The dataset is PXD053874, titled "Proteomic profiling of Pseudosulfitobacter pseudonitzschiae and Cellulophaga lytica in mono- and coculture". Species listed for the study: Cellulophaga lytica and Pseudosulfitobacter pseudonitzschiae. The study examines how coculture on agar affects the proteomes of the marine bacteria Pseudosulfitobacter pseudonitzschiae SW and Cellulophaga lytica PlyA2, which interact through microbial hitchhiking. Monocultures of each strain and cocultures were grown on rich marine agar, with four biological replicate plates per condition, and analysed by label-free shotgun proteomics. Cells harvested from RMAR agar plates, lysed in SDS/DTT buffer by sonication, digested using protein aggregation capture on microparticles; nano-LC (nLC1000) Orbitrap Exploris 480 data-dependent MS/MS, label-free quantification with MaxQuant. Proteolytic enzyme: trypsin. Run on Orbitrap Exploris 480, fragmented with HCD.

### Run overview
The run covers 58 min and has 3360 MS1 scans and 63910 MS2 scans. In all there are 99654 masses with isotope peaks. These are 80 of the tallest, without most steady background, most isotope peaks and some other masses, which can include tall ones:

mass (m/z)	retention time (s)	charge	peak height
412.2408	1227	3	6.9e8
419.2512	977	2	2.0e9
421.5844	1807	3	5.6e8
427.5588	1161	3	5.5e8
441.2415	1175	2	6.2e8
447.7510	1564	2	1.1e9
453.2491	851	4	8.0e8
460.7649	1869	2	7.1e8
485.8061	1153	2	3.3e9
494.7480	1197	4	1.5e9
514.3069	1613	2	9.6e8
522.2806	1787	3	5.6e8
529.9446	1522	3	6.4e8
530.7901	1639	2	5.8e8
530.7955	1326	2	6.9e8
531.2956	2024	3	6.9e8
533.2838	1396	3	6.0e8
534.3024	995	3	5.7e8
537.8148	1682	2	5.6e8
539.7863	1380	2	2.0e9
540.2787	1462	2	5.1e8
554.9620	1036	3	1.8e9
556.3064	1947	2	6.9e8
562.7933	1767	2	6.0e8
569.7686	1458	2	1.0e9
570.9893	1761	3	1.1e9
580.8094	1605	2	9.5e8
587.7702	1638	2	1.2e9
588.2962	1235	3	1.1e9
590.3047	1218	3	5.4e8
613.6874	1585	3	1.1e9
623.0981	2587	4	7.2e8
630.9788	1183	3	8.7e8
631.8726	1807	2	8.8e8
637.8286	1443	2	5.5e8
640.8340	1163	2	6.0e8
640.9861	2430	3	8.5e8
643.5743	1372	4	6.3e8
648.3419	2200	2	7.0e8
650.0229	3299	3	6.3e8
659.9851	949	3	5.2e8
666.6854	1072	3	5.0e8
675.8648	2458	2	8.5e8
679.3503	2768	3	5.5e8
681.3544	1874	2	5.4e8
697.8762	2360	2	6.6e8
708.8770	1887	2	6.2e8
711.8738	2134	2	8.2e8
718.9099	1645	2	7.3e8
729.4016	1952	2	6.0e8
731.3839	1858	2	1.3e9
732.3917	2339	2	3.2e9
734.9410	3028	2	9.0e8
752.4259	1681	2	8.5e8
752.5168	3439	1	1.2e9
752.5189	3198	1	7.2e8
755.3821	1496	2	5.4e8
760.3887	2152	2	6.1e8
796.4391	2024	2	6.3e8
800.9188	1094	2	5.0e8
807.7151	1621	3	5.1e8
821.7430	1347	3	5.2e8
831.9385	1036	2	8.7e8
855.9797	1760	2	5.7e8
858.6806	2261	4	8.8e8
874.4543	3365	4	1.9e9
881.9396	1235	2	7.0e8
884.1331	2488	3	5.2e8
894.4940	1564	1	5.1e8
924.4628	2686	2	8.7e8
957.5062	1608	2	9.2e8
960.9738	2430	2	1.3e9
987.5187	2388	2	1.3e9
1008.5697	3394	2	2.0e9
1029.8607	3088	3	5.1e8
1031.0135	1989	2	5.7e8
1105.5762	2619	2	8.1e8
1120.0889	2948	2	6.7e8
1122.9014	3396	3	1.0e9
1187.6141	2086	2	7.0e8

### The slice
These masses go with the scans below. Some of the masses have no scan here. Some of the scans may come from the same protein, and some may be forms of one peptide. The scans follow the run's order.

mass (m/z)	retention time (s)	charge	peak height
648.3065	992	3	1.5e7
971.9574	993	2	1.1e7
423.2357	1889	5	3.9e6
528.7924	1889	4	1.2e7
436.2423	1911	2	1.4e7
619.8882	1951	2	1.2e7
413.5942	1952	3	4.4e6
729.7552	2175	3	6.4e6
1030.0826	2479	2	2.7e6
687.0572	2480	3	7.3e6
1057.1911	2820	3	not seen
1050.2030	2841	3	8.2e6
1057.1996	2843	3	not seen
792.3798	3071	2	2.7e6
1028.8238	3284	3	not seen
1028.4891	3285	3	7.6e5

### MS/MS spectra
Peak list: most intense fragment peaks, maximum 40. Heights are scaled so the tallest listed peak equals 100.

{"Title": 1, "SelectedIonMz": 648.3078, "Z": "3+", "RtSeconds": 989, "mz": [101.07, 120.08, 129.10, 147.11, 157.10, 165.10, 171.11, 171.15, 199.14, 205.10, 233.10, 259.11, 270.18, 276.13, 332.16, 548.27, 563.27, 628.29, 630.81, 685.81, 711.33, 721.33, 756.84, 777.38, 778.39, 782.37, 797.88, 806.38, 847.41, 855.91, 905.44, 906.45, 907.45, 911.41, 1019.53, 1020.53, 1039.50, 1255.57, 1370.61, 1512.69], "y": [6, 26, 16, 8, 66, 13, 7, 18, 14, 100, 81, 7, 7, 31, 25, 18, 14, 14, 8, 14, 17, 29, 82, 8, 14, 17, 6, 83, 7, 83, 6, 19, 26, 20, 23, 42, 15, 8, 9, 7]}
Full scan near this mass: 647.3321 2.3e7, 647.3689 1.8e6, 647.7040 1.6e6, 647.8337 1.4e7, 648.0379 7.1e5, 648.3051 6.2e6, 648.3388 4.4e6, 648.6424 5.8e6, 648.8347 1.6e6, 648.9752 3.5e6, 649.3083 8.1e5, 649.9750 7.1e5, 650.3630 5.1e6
Peak assignments: y1 at 147.11; y5 at 548.27; y6 at 711.33; y7 at 782.37; y8 at 911.41; y9 at 1039.50; y11 at 1255.57; y11^2+ at 628.29; y12 at 1370.61; y12^2+ at 685.81; y13^2+ at 721.33; y14 at 1512.69; y14^2+ at 756.84; y15^2+ at 806.38; y16^2+ at 855.91; b2 at 233.10; b3 at 332.16; y1-18 at 129.10; a2 at 205.10; int. VA at 171.11; int. VV-28 at 171.15; int. VV at 199.14; int. VVA at 270.18; imm(Q) at 101.07
Peptide: TMVVAADSEKEAYGSQEK
Est. probability: 99%
Alternatives: none

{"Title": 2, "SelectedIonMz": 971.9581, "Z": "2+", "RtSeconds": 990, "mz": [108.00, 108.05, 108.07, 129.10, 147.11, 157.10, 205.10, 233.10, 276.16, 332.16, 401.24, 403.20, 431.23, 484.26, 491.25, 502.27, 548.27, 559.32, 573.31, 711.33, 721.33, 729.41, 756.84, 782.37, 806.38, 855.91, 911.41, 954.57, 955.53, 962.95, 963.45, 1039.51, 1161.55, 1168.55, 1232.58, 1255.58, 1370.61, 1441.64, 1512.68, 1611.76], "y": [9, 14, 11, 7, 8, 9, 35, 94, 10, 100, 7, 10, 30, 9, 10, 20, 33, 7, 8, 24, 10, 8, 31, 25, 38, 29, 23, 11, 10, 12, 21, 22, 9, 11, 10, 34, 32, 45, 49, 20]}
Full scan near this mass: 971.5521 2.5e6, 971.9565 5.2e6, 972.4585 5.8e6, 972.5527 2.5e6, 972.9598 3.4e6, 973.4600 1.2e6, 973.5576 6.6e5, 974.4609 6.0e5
Same neutral mass as scan 1, at another charge and at about the same time. Shared peaks include that scan's y9, y11, y12, y13^2+, y14, y14^2+, y15^2+ and y16^2+.
Peak assignments: y1 at 147.11; y2 at 276.16; y4 at 491.25; y5 at 548.27; y6 at 711.33; y7 at 782.37; y8 at 911.41; y9 at 1039.51; y10 at 1168.55; y11 at 1255.58; y12 at 1370.61; y13 at 1441.64; y13^2+ at 721.33; y14 at 1512.68; y14^2+ at 756.84; y15 at 1611.76; y15^2+ at 806.38; y16^2+ at 855.91; b2 at 233.10; b3 at 332.16; b4 at 431.23; b5 at 502.27; b6 at 573.31; b11 at 1161.55; b12 at 1232.58; y1-18 at 129.10; b5-18 at 484.26; a2 at 205.10; parent-18^2+ at 962.95; parent-17^2+ at 963.45
Peptide: TMVVAADSEKEAYGSQEK
Est. probability: 99%
Alternatives: none

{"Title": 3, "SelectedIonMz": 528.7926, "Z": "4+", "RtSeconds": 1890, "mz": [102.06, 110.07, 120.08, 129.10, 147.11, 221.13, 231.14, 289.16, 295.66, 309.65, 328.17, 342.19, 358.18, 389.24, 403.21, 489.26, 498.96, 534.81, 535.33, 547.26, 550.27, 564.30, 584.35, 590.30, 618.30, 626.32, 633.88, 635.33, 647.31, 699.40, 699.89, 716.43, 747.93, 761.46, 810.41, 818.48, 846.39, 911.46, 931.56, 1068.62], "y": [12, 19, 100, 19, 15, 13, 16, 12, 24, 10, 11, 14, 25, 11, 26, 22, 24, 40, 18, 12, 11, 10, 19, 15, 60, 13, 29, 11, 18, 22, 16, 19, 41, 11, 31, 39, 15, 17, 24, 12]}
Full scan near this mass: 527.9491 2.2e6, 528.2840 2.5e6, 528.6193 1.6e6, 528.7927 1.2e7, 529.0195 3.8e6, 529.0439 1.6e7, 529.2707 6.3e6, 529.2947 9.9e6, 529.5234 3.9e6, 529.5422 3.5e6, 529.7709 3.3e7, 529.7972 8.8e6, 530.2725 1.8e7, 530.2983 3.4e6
Peak assignments: y1 at 147.11; y3 at 389.24; y6 at 761.46; y7 at 818.48; y8 at 931.56; y9 at 1068.62; y9^2+ at 534.81; y10^2+ at 584.35; y11^2+ at 633.88; y12^2+ at 699.40; y13^2+ at 747.93; y13^3+ at 498.96; b3 at 342.19; b4 at 489.26; b5 at 618.30; b5^2+ at 309.65; b6^2+ at 358.18; b7 at 846.39; y1-18 at 129.10; a5 at 590.30; int. PMV at 328.17; int. NRFE at 547.26; int. PMVVH at 564.30; imm(E) at 102.06; imm(H) at 110.07; imm(F) at 120.08
Peptide: ANRFEPMVVHLGPFKLEK
Est. probability: 99%
Alternatives: none

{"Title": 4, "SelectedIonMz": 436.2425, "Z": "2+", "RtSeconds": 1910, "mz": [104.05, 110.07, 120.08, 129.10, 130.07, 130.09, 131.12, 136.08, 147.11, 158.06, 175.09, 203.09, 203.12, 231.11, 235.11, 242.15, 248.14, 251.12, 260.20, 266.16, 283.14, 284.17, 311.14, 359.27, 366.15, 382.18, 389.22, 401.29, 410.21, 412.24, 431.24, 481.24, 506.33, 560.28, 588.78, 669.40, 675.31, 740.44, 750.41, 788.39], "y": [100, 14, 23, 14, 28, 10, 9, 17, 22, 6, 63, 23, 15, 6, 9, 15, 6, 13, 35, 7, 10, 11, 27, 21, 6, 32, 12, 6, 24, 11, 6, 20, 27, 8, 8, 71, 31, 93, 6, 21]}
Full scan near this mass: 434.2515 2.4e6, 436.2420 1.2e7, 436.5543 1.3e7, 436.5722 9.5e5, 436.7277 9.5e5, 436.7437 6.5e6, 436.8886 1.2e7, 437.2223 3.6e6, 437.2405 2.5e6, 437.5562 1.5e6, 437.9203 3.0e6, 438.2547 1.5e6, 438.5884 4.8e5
Peak assignments: y1 at 147.11; y2 at 260.20; y3 at 359.27; y4 at 506.33; y5 at 669.40; y6 at 740.44; b2 at 203.09; b3 at 366.15; y1-18 at 129.10; y1-17 at 130.09; a2 at 175.09; int. AY at 235.11; int. YF-28 at 283.14; int. YF at 311.14; int. AYF at 382.18; int. YFV at 410.21; int. AYFV at 481.24; imm(M) at 104.05; imm(F) at 120.08; imm(Y) at 136.08
Peptide: MAYFVLK
Est. probability: 99%
Alternatives: none
Likely also present: IQFMIDEFHK, 3+, precursor 436.55. Ions: b2 at 242.15; y2 at 284.17; b3 at 389.22; y3 at 431.24; y4 at 560.28; y5 at 675.31; y6 at 788.39

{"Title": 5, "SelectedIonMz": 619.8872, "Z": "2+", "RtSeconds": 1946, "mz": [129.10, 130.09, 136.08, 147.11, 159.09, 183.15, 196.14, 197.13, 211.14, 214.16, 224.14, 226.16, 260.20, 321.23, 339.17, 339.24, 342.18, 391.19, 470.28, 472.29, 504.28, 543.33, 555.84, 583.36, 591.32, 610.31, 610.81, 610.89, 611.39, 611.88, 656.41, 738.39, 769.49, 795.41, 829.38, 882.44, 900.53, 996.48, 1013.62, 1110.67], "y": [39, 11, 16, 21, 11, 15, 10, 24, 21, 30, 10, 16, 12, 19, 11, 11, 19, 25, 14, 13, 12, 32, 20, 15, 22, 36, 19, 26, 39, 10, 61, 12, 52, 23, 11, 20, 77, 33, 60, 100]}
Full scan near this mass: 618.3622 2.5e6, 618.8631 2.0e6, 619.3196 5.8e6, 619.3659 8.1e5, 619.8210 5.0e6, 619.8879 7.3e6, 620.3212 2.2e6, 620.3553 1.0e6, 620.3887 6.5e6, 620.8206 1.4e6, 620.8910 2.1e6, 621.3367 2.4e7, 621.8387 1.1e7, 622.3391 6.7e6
Peak assignments: y4 at 472.29; y5 at 543.33; y6 at 656.41; y7 at 769.49; y8 at 900.53; y9 at 1013.62; y10 at 1110.67; y10^2+ at 555.84; b2 at 226.16; b3 at 339.24; b4 at 470.28; b5 at 583.36; b3-18 at 321.23; parent-18^2+ at 610.89; int. PL-28 at 183.15; int. PL at 211.14; int. PLM at 342.18
Peptide: KPLMILASLPR
Est. probability: 99%
Alternatives: none
Likely also present: QLNSGFAEMLK, 2+, precursor 619.32. Ions: y1 at 147.11; y2 at 260.20; y5 at 591.32; y6 at 738.39; y7 at 795.41; y8 at 882.44; y9 at 996.48

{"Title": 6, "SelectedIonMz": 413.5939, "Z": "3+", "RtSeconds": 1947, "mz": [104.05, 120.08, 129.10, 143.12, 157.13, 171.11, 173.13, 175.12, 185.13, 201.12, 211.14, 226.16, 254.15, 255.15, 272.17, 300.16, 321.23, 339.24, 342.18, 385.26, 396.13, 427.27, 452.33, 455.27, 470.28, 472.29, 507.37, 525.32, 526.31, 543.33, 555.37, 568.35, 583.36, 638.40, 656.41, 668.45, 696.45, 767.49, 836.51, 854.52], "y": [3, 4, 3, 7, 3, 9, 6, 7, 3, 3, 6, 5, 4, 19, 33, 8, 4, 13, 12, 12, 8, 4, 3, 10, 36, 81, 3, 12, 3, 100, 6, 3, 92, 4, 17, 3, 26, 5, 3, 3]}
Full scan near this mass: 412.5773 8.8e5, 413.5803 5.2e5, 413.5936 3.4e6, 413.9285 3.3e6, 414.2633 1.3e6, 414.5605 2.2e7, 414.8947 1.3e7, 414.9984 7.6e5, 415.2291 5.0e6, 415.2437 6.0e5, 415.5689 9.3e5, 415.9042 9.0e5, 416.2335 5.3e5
The same neutral mass as scan 5, at another charge and at about the same time. Recurring here: that scan's b2, b3, b4, b5, y4, y5 and y6.
Peak assignments: y1 at 175.12; y2 at 272.17; y3 at 385.26; y4 at 472.29; y5 at 543.33; y6 at 656.41; b2 at 226.16; b3 at 339.24; b4 at 470.28; b5 at 583.36; b6 at 696.45; b7 at 767.49; b8 at 854.52; y2-17 at 255.15; y5-18 at 525.32; y6-18 at 638.40; b3-18 at 321.23; b8-18 at 836.51; a5 at 555.37; a6 at 668.45; int. LA-28 at 157.13; int. SL-28 at 173.13; int. LA at 185.13; int. SL at 201.12; int. PL at 211.14; int. PLM at 342.18; int. PLMI at 455.27; int. PLMIL at 568.35; imm(M) at 104.05
Peptide: KPLMILASLPR
Est. probability: 99%
Alternatives: none

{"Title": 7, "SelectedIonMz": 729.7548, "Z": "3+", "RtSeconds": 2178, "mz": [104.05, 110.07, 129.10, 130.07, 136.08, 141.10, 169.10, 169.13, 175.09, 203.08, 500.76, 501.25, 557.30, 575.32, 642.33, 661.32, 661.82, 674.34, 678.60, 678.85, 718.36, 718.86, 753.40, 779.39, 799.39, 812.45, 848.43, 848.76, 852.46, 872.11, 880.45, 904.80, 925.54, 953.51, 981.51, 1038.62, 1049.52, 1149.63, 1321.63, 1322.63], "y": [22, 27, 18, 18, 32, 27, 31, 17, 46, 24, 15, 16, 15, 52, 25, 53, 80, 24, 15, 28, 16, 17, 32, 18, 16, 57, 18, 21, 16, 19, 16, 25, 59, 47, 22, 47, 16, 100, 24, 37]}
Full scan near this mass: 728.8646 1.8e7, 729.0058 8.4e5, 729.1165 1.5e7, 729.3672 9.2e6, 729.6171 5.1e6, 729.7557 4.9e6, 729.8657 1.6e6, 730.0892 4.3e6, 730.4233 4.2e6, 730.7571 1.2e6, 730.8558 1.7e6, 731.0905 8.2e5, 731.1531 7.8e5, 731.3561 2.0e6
Peak assignments: y6 at 753.40; y7 at 852.46; y8 at 953.51; y10 at 1149.63; y10^2+ at 575.32; b8 at 812.45; b9 at 925.54; b10 at 1038.62; y1-18 at 129.10; imm(M) at 104.05
Peptide: KITPGESVILPVTVFAMEKK
Est. probability: 90%
Alternatives: none
Likely also present: MAPAFNAIHTFLYLPNETTHSGSHVR, 4+, precursor 728.61. Ions: b2 at 203.08; y6 at 642.33; y7 at 779.39; y8 at 880.45; y12 at 1321.63

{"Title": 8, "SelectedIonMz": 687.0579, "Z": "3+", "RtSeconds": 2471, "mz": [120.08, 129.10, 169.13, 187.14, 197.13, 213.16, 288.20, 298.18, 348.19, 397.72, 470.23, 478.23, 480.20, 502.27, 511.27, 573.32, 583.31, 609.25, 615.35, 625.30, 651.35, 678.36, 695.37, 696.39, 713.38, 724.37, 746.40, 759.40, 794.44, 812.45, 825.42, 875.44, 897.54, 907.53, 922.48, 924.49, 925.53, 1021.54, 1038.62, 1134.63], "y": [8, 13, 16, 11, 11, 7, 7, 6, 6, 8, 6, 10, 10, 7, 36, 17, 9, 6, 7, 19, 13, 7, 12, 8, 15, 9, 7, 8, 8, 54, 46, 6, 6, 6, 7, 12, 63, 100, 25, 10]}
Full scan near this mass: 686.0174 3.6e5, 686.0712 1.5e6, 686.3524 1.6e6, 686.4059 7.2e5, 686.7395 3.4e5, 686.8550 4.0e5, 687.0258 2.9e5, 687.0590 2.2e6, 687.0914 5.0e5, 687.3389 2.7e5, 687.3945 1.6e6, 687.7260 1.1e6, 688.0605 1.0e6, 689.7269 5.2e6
Relative to scan 7, this peptide measures about 128.09 Da lighter. Shared peaks include that scan's b8, b9 and b10. Moved by the same mass, divided by the ion's charge: that scan's y6 to 625.30 (y5 here), y7 to 724.37 (y6 here), y8 to 825.42 (y7 here), y10 to 1021.54 (y9 here), y10^2+ to 511.27 (y9^2+ here).
Peak assignments: y4 at 478.23; y5 at 625.30; y6 at 724.37; y7 at 825.42; y8 at 924.49; y9 at 1021.54; y9^2+ at 511.27; y10 at 1134.63; b7 at 713.38; b8 at 812.45; b9 at 925.53; b10 at 1038.62; y1-18 at 129.10; y9-18^2+ at 502.27; y11-18^2+ at 615.35; b7-18 at 695.37; b7-18^2+ at 348.19; b8-18 at 794.44; b8-18^2+ at 397.72; b9-18 at 907.53; a9 at 897.54; int. PV-28 at 169.13; int. PV at 197.13; int. VI at 213.16; int. PVT at 298.18; int. PGESV at 470.23; int. PGESVI at 583.31; imm(F) at 120.08
Peptide: KITPGESVILPVTVFAMEK
Est. probability: 99%
Alternatives: none

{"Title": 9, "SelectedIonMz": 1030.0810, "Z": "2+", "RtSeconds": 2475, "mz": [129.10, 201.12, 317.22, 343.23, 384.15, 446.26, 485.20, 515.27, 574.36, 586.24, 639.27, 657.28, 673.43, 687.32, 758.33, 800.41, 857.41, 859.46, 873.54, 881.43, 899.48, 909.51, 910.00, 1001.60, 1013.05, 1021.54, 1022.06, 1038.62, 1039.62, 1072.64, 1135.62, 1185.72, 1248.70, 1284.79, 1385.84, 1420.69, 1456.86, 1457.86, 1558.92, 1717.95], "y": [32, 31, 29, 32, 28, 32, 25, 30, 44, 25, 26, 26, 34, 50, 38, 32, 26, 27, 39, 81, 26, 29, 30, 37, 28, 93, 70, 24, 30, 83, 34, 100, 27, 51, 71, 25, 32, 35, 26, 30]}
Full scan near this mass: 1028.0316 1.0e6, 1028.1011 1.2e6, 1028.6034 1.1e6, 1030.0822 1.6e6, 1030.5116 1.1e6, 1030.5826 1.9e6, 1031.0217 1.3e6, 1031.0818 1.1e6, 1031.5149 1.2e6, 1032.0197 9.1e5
Peak assignments: y9 at 1021.54; b3 at 343.23; b10 at 1038.62; y1-18 at 129.10; b10 isotope at 1039.62
Peptide: KITPGESVILPVTVFAMEK
Est. probability: 60%
Alternatives: none

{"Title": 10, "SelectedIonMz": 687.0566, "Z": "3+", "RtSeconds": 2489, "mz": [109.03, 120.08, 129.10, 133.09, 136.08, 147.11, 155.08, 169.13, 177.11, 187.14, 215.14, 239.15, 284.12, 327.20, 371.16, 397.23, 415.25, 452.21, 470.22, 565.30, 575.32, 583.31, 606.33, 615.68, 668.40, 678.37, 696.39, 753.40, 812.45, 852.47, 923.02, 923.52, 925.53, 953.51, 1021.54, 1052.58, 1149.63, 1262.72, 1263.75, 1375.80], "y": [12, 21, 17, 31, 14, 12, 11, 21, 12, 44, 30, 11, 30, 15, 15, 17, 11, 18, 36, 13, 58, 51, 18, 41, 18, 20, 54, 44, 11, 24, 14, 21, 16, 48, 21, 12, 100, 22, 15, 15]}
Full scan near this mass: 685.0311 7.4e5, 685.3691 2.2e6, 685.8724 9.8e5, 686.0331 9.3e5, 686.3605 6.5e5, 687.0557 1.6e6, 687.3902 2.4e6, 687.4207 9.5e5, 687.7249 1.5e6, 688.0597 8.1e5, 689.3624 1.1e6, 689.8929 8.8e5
Relative to scan 7, this peptide measures about 128.09 Da lighter. Recurring here: that scan's y6, y7, y8, y10 and y10^2+.
Peak assignments: y1 at 147.11; y5 at 606.33; y6 at 753.40; y7 at 852.47; y8 at 953.51; y9 at 1052.58; y10 at 1149.63; y10^2+ at 575.32; y11 at 1262.72; y12 at 1375.80; y17^2+ at 923.02; y17^3+ at 615.68; b2 at 215.14; y1-18 at 129.10; a2 at 187.14; int. PG at 155.08; int. PGE at 284.12; int. PGES at 371.16; int. PGESV at 470.22; int. PGESVI at 583.31; imm(F) at 120.08
Peptide: ITPGESVILPVTVFAMEKK
Est. probability: 99%
Alternatives: none

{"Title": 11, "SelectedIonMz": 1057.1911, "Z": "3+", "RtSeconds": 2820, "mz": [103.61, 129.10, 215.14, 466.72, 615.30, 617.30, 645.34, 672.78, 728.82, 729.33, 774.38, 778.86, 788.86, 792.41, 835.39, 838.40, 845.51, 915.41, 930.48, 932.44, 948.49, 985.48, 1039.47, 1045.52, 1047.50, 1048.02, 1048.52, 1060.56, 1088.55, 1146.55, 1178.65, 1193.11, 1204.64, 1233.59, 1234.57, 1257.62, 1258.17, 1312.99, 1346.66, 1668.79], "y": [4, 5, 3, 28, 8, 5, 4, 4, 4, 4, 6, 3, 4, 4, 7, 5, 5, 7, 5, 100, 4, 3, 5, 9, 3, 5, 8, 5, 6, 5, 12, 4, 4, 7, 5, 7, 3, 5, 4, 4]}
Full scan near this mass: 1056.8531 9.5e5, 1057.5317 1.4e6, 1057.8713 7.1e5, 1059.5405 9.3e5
Peak assignments: y7 at 835.39; y8 at 932.44; y8^2+ at 466.72; y9 at 1045.52; y10 at 1146.55; y11 at 1233.59; y11^2+ at 617.30; y12 at 1346.66; b2 at 215.14; b6 at 645.34; b7 at 792.41; b9 at 948.49; y8-17 at 915.41; b7-18 at 774.38; b9-18 at 930.48
Peptide: TISLETFGVDGTNTASVELSTLPPMNFNGR with an M+1 precursor
Est. probability: 85%
Alternatives: TISLETFGVDGTN(deam)TASVELSTLPPMNFNGR 5%
The 1 Da shift has two readings: isotope or deamidation.

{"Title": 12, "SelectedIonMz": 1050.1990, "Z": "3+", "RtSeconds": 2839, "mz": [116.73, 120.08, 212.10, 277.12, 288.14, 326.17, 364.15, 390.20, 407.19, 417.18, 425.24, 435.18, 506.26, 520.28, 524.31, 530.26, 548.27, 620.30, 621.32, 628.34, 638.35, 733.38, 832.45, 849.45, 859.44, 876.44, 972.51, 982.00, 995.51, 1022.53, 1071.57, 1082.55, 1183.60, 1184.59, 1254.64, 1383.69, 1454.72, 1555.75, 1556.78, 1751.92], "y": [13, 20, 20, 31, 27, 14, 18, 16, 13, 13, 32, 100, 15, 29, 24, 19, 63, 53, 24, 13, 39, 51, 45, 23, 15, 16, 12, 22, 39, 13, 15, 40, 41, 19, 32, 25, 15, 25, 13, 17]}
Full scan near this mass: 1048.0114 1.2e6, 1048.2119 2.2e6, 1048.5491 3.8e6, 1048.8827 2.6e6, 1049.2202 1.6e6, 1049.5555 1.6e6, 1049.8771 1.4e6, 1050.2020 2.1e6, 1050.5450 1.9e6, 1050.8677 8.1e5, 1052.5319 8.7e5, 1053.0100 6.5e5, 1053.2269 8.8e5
Peak assignments: y5 at 506.26; y6 at 620.30; y7 at 733.38; y8 at 832.45; y9 at 995.51; y10 at 1082.55; y11 at 1183.60; y12 at 1254.64; y13 at 1383.69; y14 at 1454.72; y15 at 1555.75; y17^2+ at 876.44; y19^2+ at 982.00; b4 at 435.18; b5 at 548.27; b9 at 972.51; b10 at 1071.57; b3-18 at 288.14; b4-18 at 417.18; b5-18 at 530.26; a4 at 407.19; a5 at 520.28; int. PN at 212.10; int. FE at 277.12; int. PID at 326.17; int. SFE at 364.15; int. FEI at 390.20; int. PIDV at 425.24; int. PIDVV at 524.31; imm(F) at 120.08
Peptide: ASFEIPIDVVN(deam)PNPVTAEATSYVLNANSSK
Est. probability: 50%
Alternatives: ASFEIPIDVVNPNPVTAEATSYVLNANSSK with an M+1 precursor 25%; ASFEIPIDVVNPN(deam)PVTAEATSYVLNANSSK 15%
The 1 Da shift has two readings: isotope or deamidation.

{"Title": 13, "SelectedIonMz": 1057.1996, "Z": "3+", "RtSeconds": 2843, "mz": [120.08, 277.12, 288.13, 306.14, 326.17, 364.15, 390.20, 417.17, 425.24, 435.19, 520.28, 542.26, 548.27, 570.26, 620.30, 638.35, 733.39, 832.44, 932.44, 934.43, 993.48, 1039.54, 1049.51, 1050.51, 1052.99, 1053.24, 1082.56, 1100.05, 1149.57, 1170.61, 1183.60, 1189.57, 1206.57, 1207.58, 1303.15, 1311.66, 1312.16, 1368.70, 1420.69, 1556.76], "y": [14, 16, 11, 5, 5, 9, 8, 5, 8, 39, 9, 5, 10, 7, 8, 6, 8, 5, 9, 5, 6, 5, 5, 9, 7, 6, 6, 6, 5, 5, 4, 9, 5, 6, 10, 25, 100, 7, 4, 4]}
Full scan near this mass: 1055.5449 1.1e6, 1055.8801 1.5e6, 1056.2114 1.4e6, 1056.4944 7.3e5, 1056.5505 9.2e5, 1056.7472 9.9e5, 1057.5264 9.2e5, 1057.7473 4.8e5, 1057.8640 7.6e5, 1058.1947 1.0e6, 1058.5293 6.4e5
Peak assignments: y6 at 620.30; y7 at 733.39; y10 at 1082.56; y11 at 1183.60; y23^2+ at 1206.57; y25^2+ at 1311.66; b3 at 306.14; b4 at 435.19; b5 at 548.27; y25-17^2+ at 1303.15; b3-18 at 288.13; b4-18 at 417.17; a5 at 520.28; int. PID at 326.17; int. SFE at 364.15; int. FEI at 390.20; int. PIDV at 425.24; imm(F) at 120.08
Peptide: ASFEIPIDVVNPNPVTAEATSYVLNANSSK and a sodium ion in place of a proton (+21.982 Da), position not fixed by the fragments
Est. probability: 40%
Alternatives: none

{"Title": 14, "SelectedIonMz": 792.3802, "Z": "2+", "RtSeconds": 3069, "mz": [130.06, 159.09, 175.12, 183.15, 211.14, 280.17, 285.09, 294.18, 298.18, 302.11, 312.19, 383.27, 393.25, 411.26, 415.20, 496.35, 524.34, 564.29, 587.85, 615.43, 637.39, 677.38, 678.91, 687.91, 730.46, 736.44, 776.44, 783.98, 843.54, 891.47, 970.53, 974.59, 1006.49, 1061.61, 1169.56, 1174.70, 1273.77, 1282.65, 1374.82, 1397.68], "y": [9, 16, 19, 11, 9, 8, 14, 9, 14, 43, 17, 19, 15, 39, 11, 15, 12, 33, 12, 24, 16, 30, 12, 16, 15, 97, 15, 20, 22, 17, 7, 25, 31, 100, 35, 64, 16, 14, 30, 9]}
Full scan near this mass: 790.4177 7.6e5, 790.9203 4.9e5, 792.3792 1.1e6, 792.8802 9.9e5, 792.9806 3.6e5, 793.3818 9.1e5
Peak assignments: y1 at 175.12; y6 at 564.29; y7 at 677.38; y8 at 776.44; y9 at 891.47; y10 at 1006.49; y11 at 1169.56; y12 at 1282.65; y13 at 1397.68; b2 at 302.11; b3 at 415.20; imm(W) at 159.09
Peptide: WDIYDDVIGAFGGR
Est. probability: 99%
Alternatives: none

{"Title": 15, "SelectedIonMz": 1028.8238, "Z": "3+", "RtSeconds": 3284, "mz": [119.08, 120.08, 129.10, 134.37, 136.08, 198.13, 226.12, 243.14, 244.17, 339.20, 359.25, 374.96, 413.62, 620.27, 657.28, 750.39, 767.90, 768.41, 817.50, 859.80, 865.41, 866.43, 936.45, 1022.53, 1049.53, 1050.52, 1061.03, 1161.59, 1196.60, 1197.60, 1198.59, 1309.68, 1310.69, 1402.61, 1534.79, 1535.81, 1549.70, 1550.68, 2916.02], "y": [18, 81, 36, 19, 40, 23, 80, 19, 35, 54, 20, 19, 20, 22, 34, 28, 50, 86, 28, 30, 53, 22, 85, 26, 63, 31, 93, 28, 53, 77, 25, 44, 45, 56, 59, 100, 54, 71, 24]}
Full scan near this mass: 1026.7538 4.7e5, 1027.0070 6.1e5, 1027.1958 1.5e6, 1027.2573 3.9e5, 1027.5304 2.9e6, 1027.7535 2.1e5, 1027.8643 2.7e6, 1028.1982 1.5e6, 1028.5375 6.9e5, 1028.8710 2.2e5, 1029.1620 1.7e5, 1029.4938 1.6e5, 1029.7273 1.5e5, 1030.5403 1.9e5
Peak assignments: y2 at 244.17; y6 at 750.39; y7 at 865.41; y8 at 936.45; y9 at 1049.53; y10 at 1196.60; y11 at 1309.68; y13 at 1534.79; y13^2+ at 767.90; b13 at 1402.61; b14 at 1549.70; y1-18 at 129.10; y5-17 at 620.27; b12-18^2+ at 657.28; int. PQ-28 at 198.13; int. PQ at 226.12; int. PQL at 339.20; imm(F) at 120.08; imm(Y) at 136.08; y13^2+ isotope at 768.41; y10 isotope at 1197.60; y11 isotope at 1310.69; y13 isotope at 1535.81
Peptide: YPHGC[+71.0371]VEQTTSGAFPQLFLADIFDMPK with an M+1 precursor
Est. probability: 75%
Alternatives: YPHGC[+71.0371]VEQ[+0.9840]TTSGAFPQLFLADIFDMPK 10%
The 1 Da shift has two readings: isotope or deamidation.

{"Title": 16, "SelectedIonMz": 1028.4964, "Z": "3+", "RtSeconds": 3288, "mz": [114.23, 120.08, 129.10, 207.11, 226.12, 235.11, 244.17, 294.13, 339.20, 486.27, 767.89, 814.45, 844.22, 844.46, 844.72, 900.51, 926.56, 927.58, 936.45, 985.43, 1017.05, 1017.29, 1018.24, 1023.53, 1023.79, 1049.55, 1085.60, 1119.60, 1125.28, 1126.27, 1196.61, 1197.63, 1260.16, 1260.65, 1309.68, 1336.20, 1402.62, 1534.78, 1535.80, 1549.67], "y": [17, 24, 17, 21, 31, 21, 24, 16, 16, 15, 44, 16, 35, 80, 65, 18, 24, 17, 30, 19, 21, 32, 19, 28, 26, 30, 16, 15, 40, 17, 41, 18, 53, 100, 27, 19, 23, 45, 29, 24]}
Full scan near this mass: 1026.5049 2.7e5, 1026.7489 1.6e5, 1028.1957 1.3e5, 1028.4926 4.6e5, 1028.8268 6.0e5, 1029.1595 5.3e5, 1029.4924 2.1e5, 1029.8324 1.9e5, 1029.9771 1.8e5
Peak assignments: y2 at 244.17; y8 at 936.45; y9 at 1049.55; y10 at 1196.61; y11 at 1309.68; y13 at 1534.78; y13^2+ at 767.89; b8 at 985.43; b13 at 1402.62; b14 at 1549.67; y1-18 at 129.10; int. PQL at 339.20; int. FPQL at 486.27; imm(F) at 120.08
Peptide: YPHGC[+71.0371]VEQTTSGAFPQLFLADIFDMPK
Est. probability: 90%
Alternatives: none

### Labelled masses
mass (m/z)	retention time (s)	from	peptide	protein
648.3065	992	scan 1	TMVVAADSEKEAYGSQEK	Alpha-2-macroglobulin domain protein (F0RFK4)
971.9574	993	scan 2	TMVVAADSEKEAYGSQEK	Alpha-2-macroglobulin domain protein (F0RFK4)
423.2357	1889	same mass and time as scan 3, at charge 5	ANRFEPMVVHLGPFKLEK	Alpha-2-macroglobulin domain protein (F0RFK4)
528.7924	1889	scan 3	ANRFEPMVVHLGPFKLEK	Alpha-2-macroglobulin domain protein (F0RFK4)
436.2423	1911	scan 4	MAYFVLK	Alpha-2-macroglobulin domain protein (F0RFK4)
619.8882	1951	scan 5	KPLMILASLPR	Alpha-2-macroglobulin domain protein (F0RFK4)
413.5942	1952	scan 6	KPLMILASLPR	Alpha-2-macroglobulin domain protein (F0RFK4)
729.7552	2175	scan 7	KITPGESVILPVTVFAMEKK	Alpha-2-macroglobulin domain protein (F0RFK4)
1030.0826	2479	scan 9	KITPGESVILPVTVFAMEK (uncertain)	Alpha-2-macroglobulin domain protein (F0RFK4), if the peptide is right
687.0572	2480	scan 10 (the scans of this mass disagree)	ITPGESVILPVTVFAMEKK	Alpha-2-macroglobulin domain protein (F0RFK4)
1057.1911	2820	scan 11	TISLETFGVDGTNTASVELSTLPPMNFNGR with an M+1 precursor	Alpha-2-macroglobulin domain protein (F0RFK4)
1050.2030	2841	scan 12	ASFEIPIDVVN(deam)PNPVTAEATSYVLNANSSK (uncertain)	Alpha-2-macroglobulin domain protein (F0RFK4)
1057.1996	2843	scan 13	ASFEIPIDVVNPNPVTAEATSYVLNANSSK and a sodium ion in place of a proton (+21.982 Da), position not fixed by the fragments (only a guess)	Alpha-2-macroglobulin domain protein (F0RFK4), if the peptide is right
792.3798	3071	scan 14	WDIYDDVIGAFGGR	Alpha-2-macroglobulin domain protein (F0RFK4)
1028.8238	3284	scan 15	YPHGC[+71.0371]VEQTTSGAFPQLFLADIFDMPK with an M+1 precursor (uncertain)	Alpha-2-macroglobulin domain protein (F0RFK4)
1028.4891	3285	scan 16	YPHGC[+71.0371]VEQTTSGAFPQLFLADIFDMPK	Alpha-2-macroglobulin domain protein (F0RFK4)

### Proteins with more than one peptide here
- Scans 1, 2, 3, 4, 5, 6, 7, 8, 10, 11, 12, 14, 15 and 16: 11 peptides of Alpha-2-macroglobulin domain protein (Celly_1124, F0RFK4). These scans cover residues 1141-1154, 1175-1192, 1211-1228, 1234-1264, 1297-1303, 1324-1383 and 1390-1416 of its 1836 residues. Scans 9 and 13 may belong here too.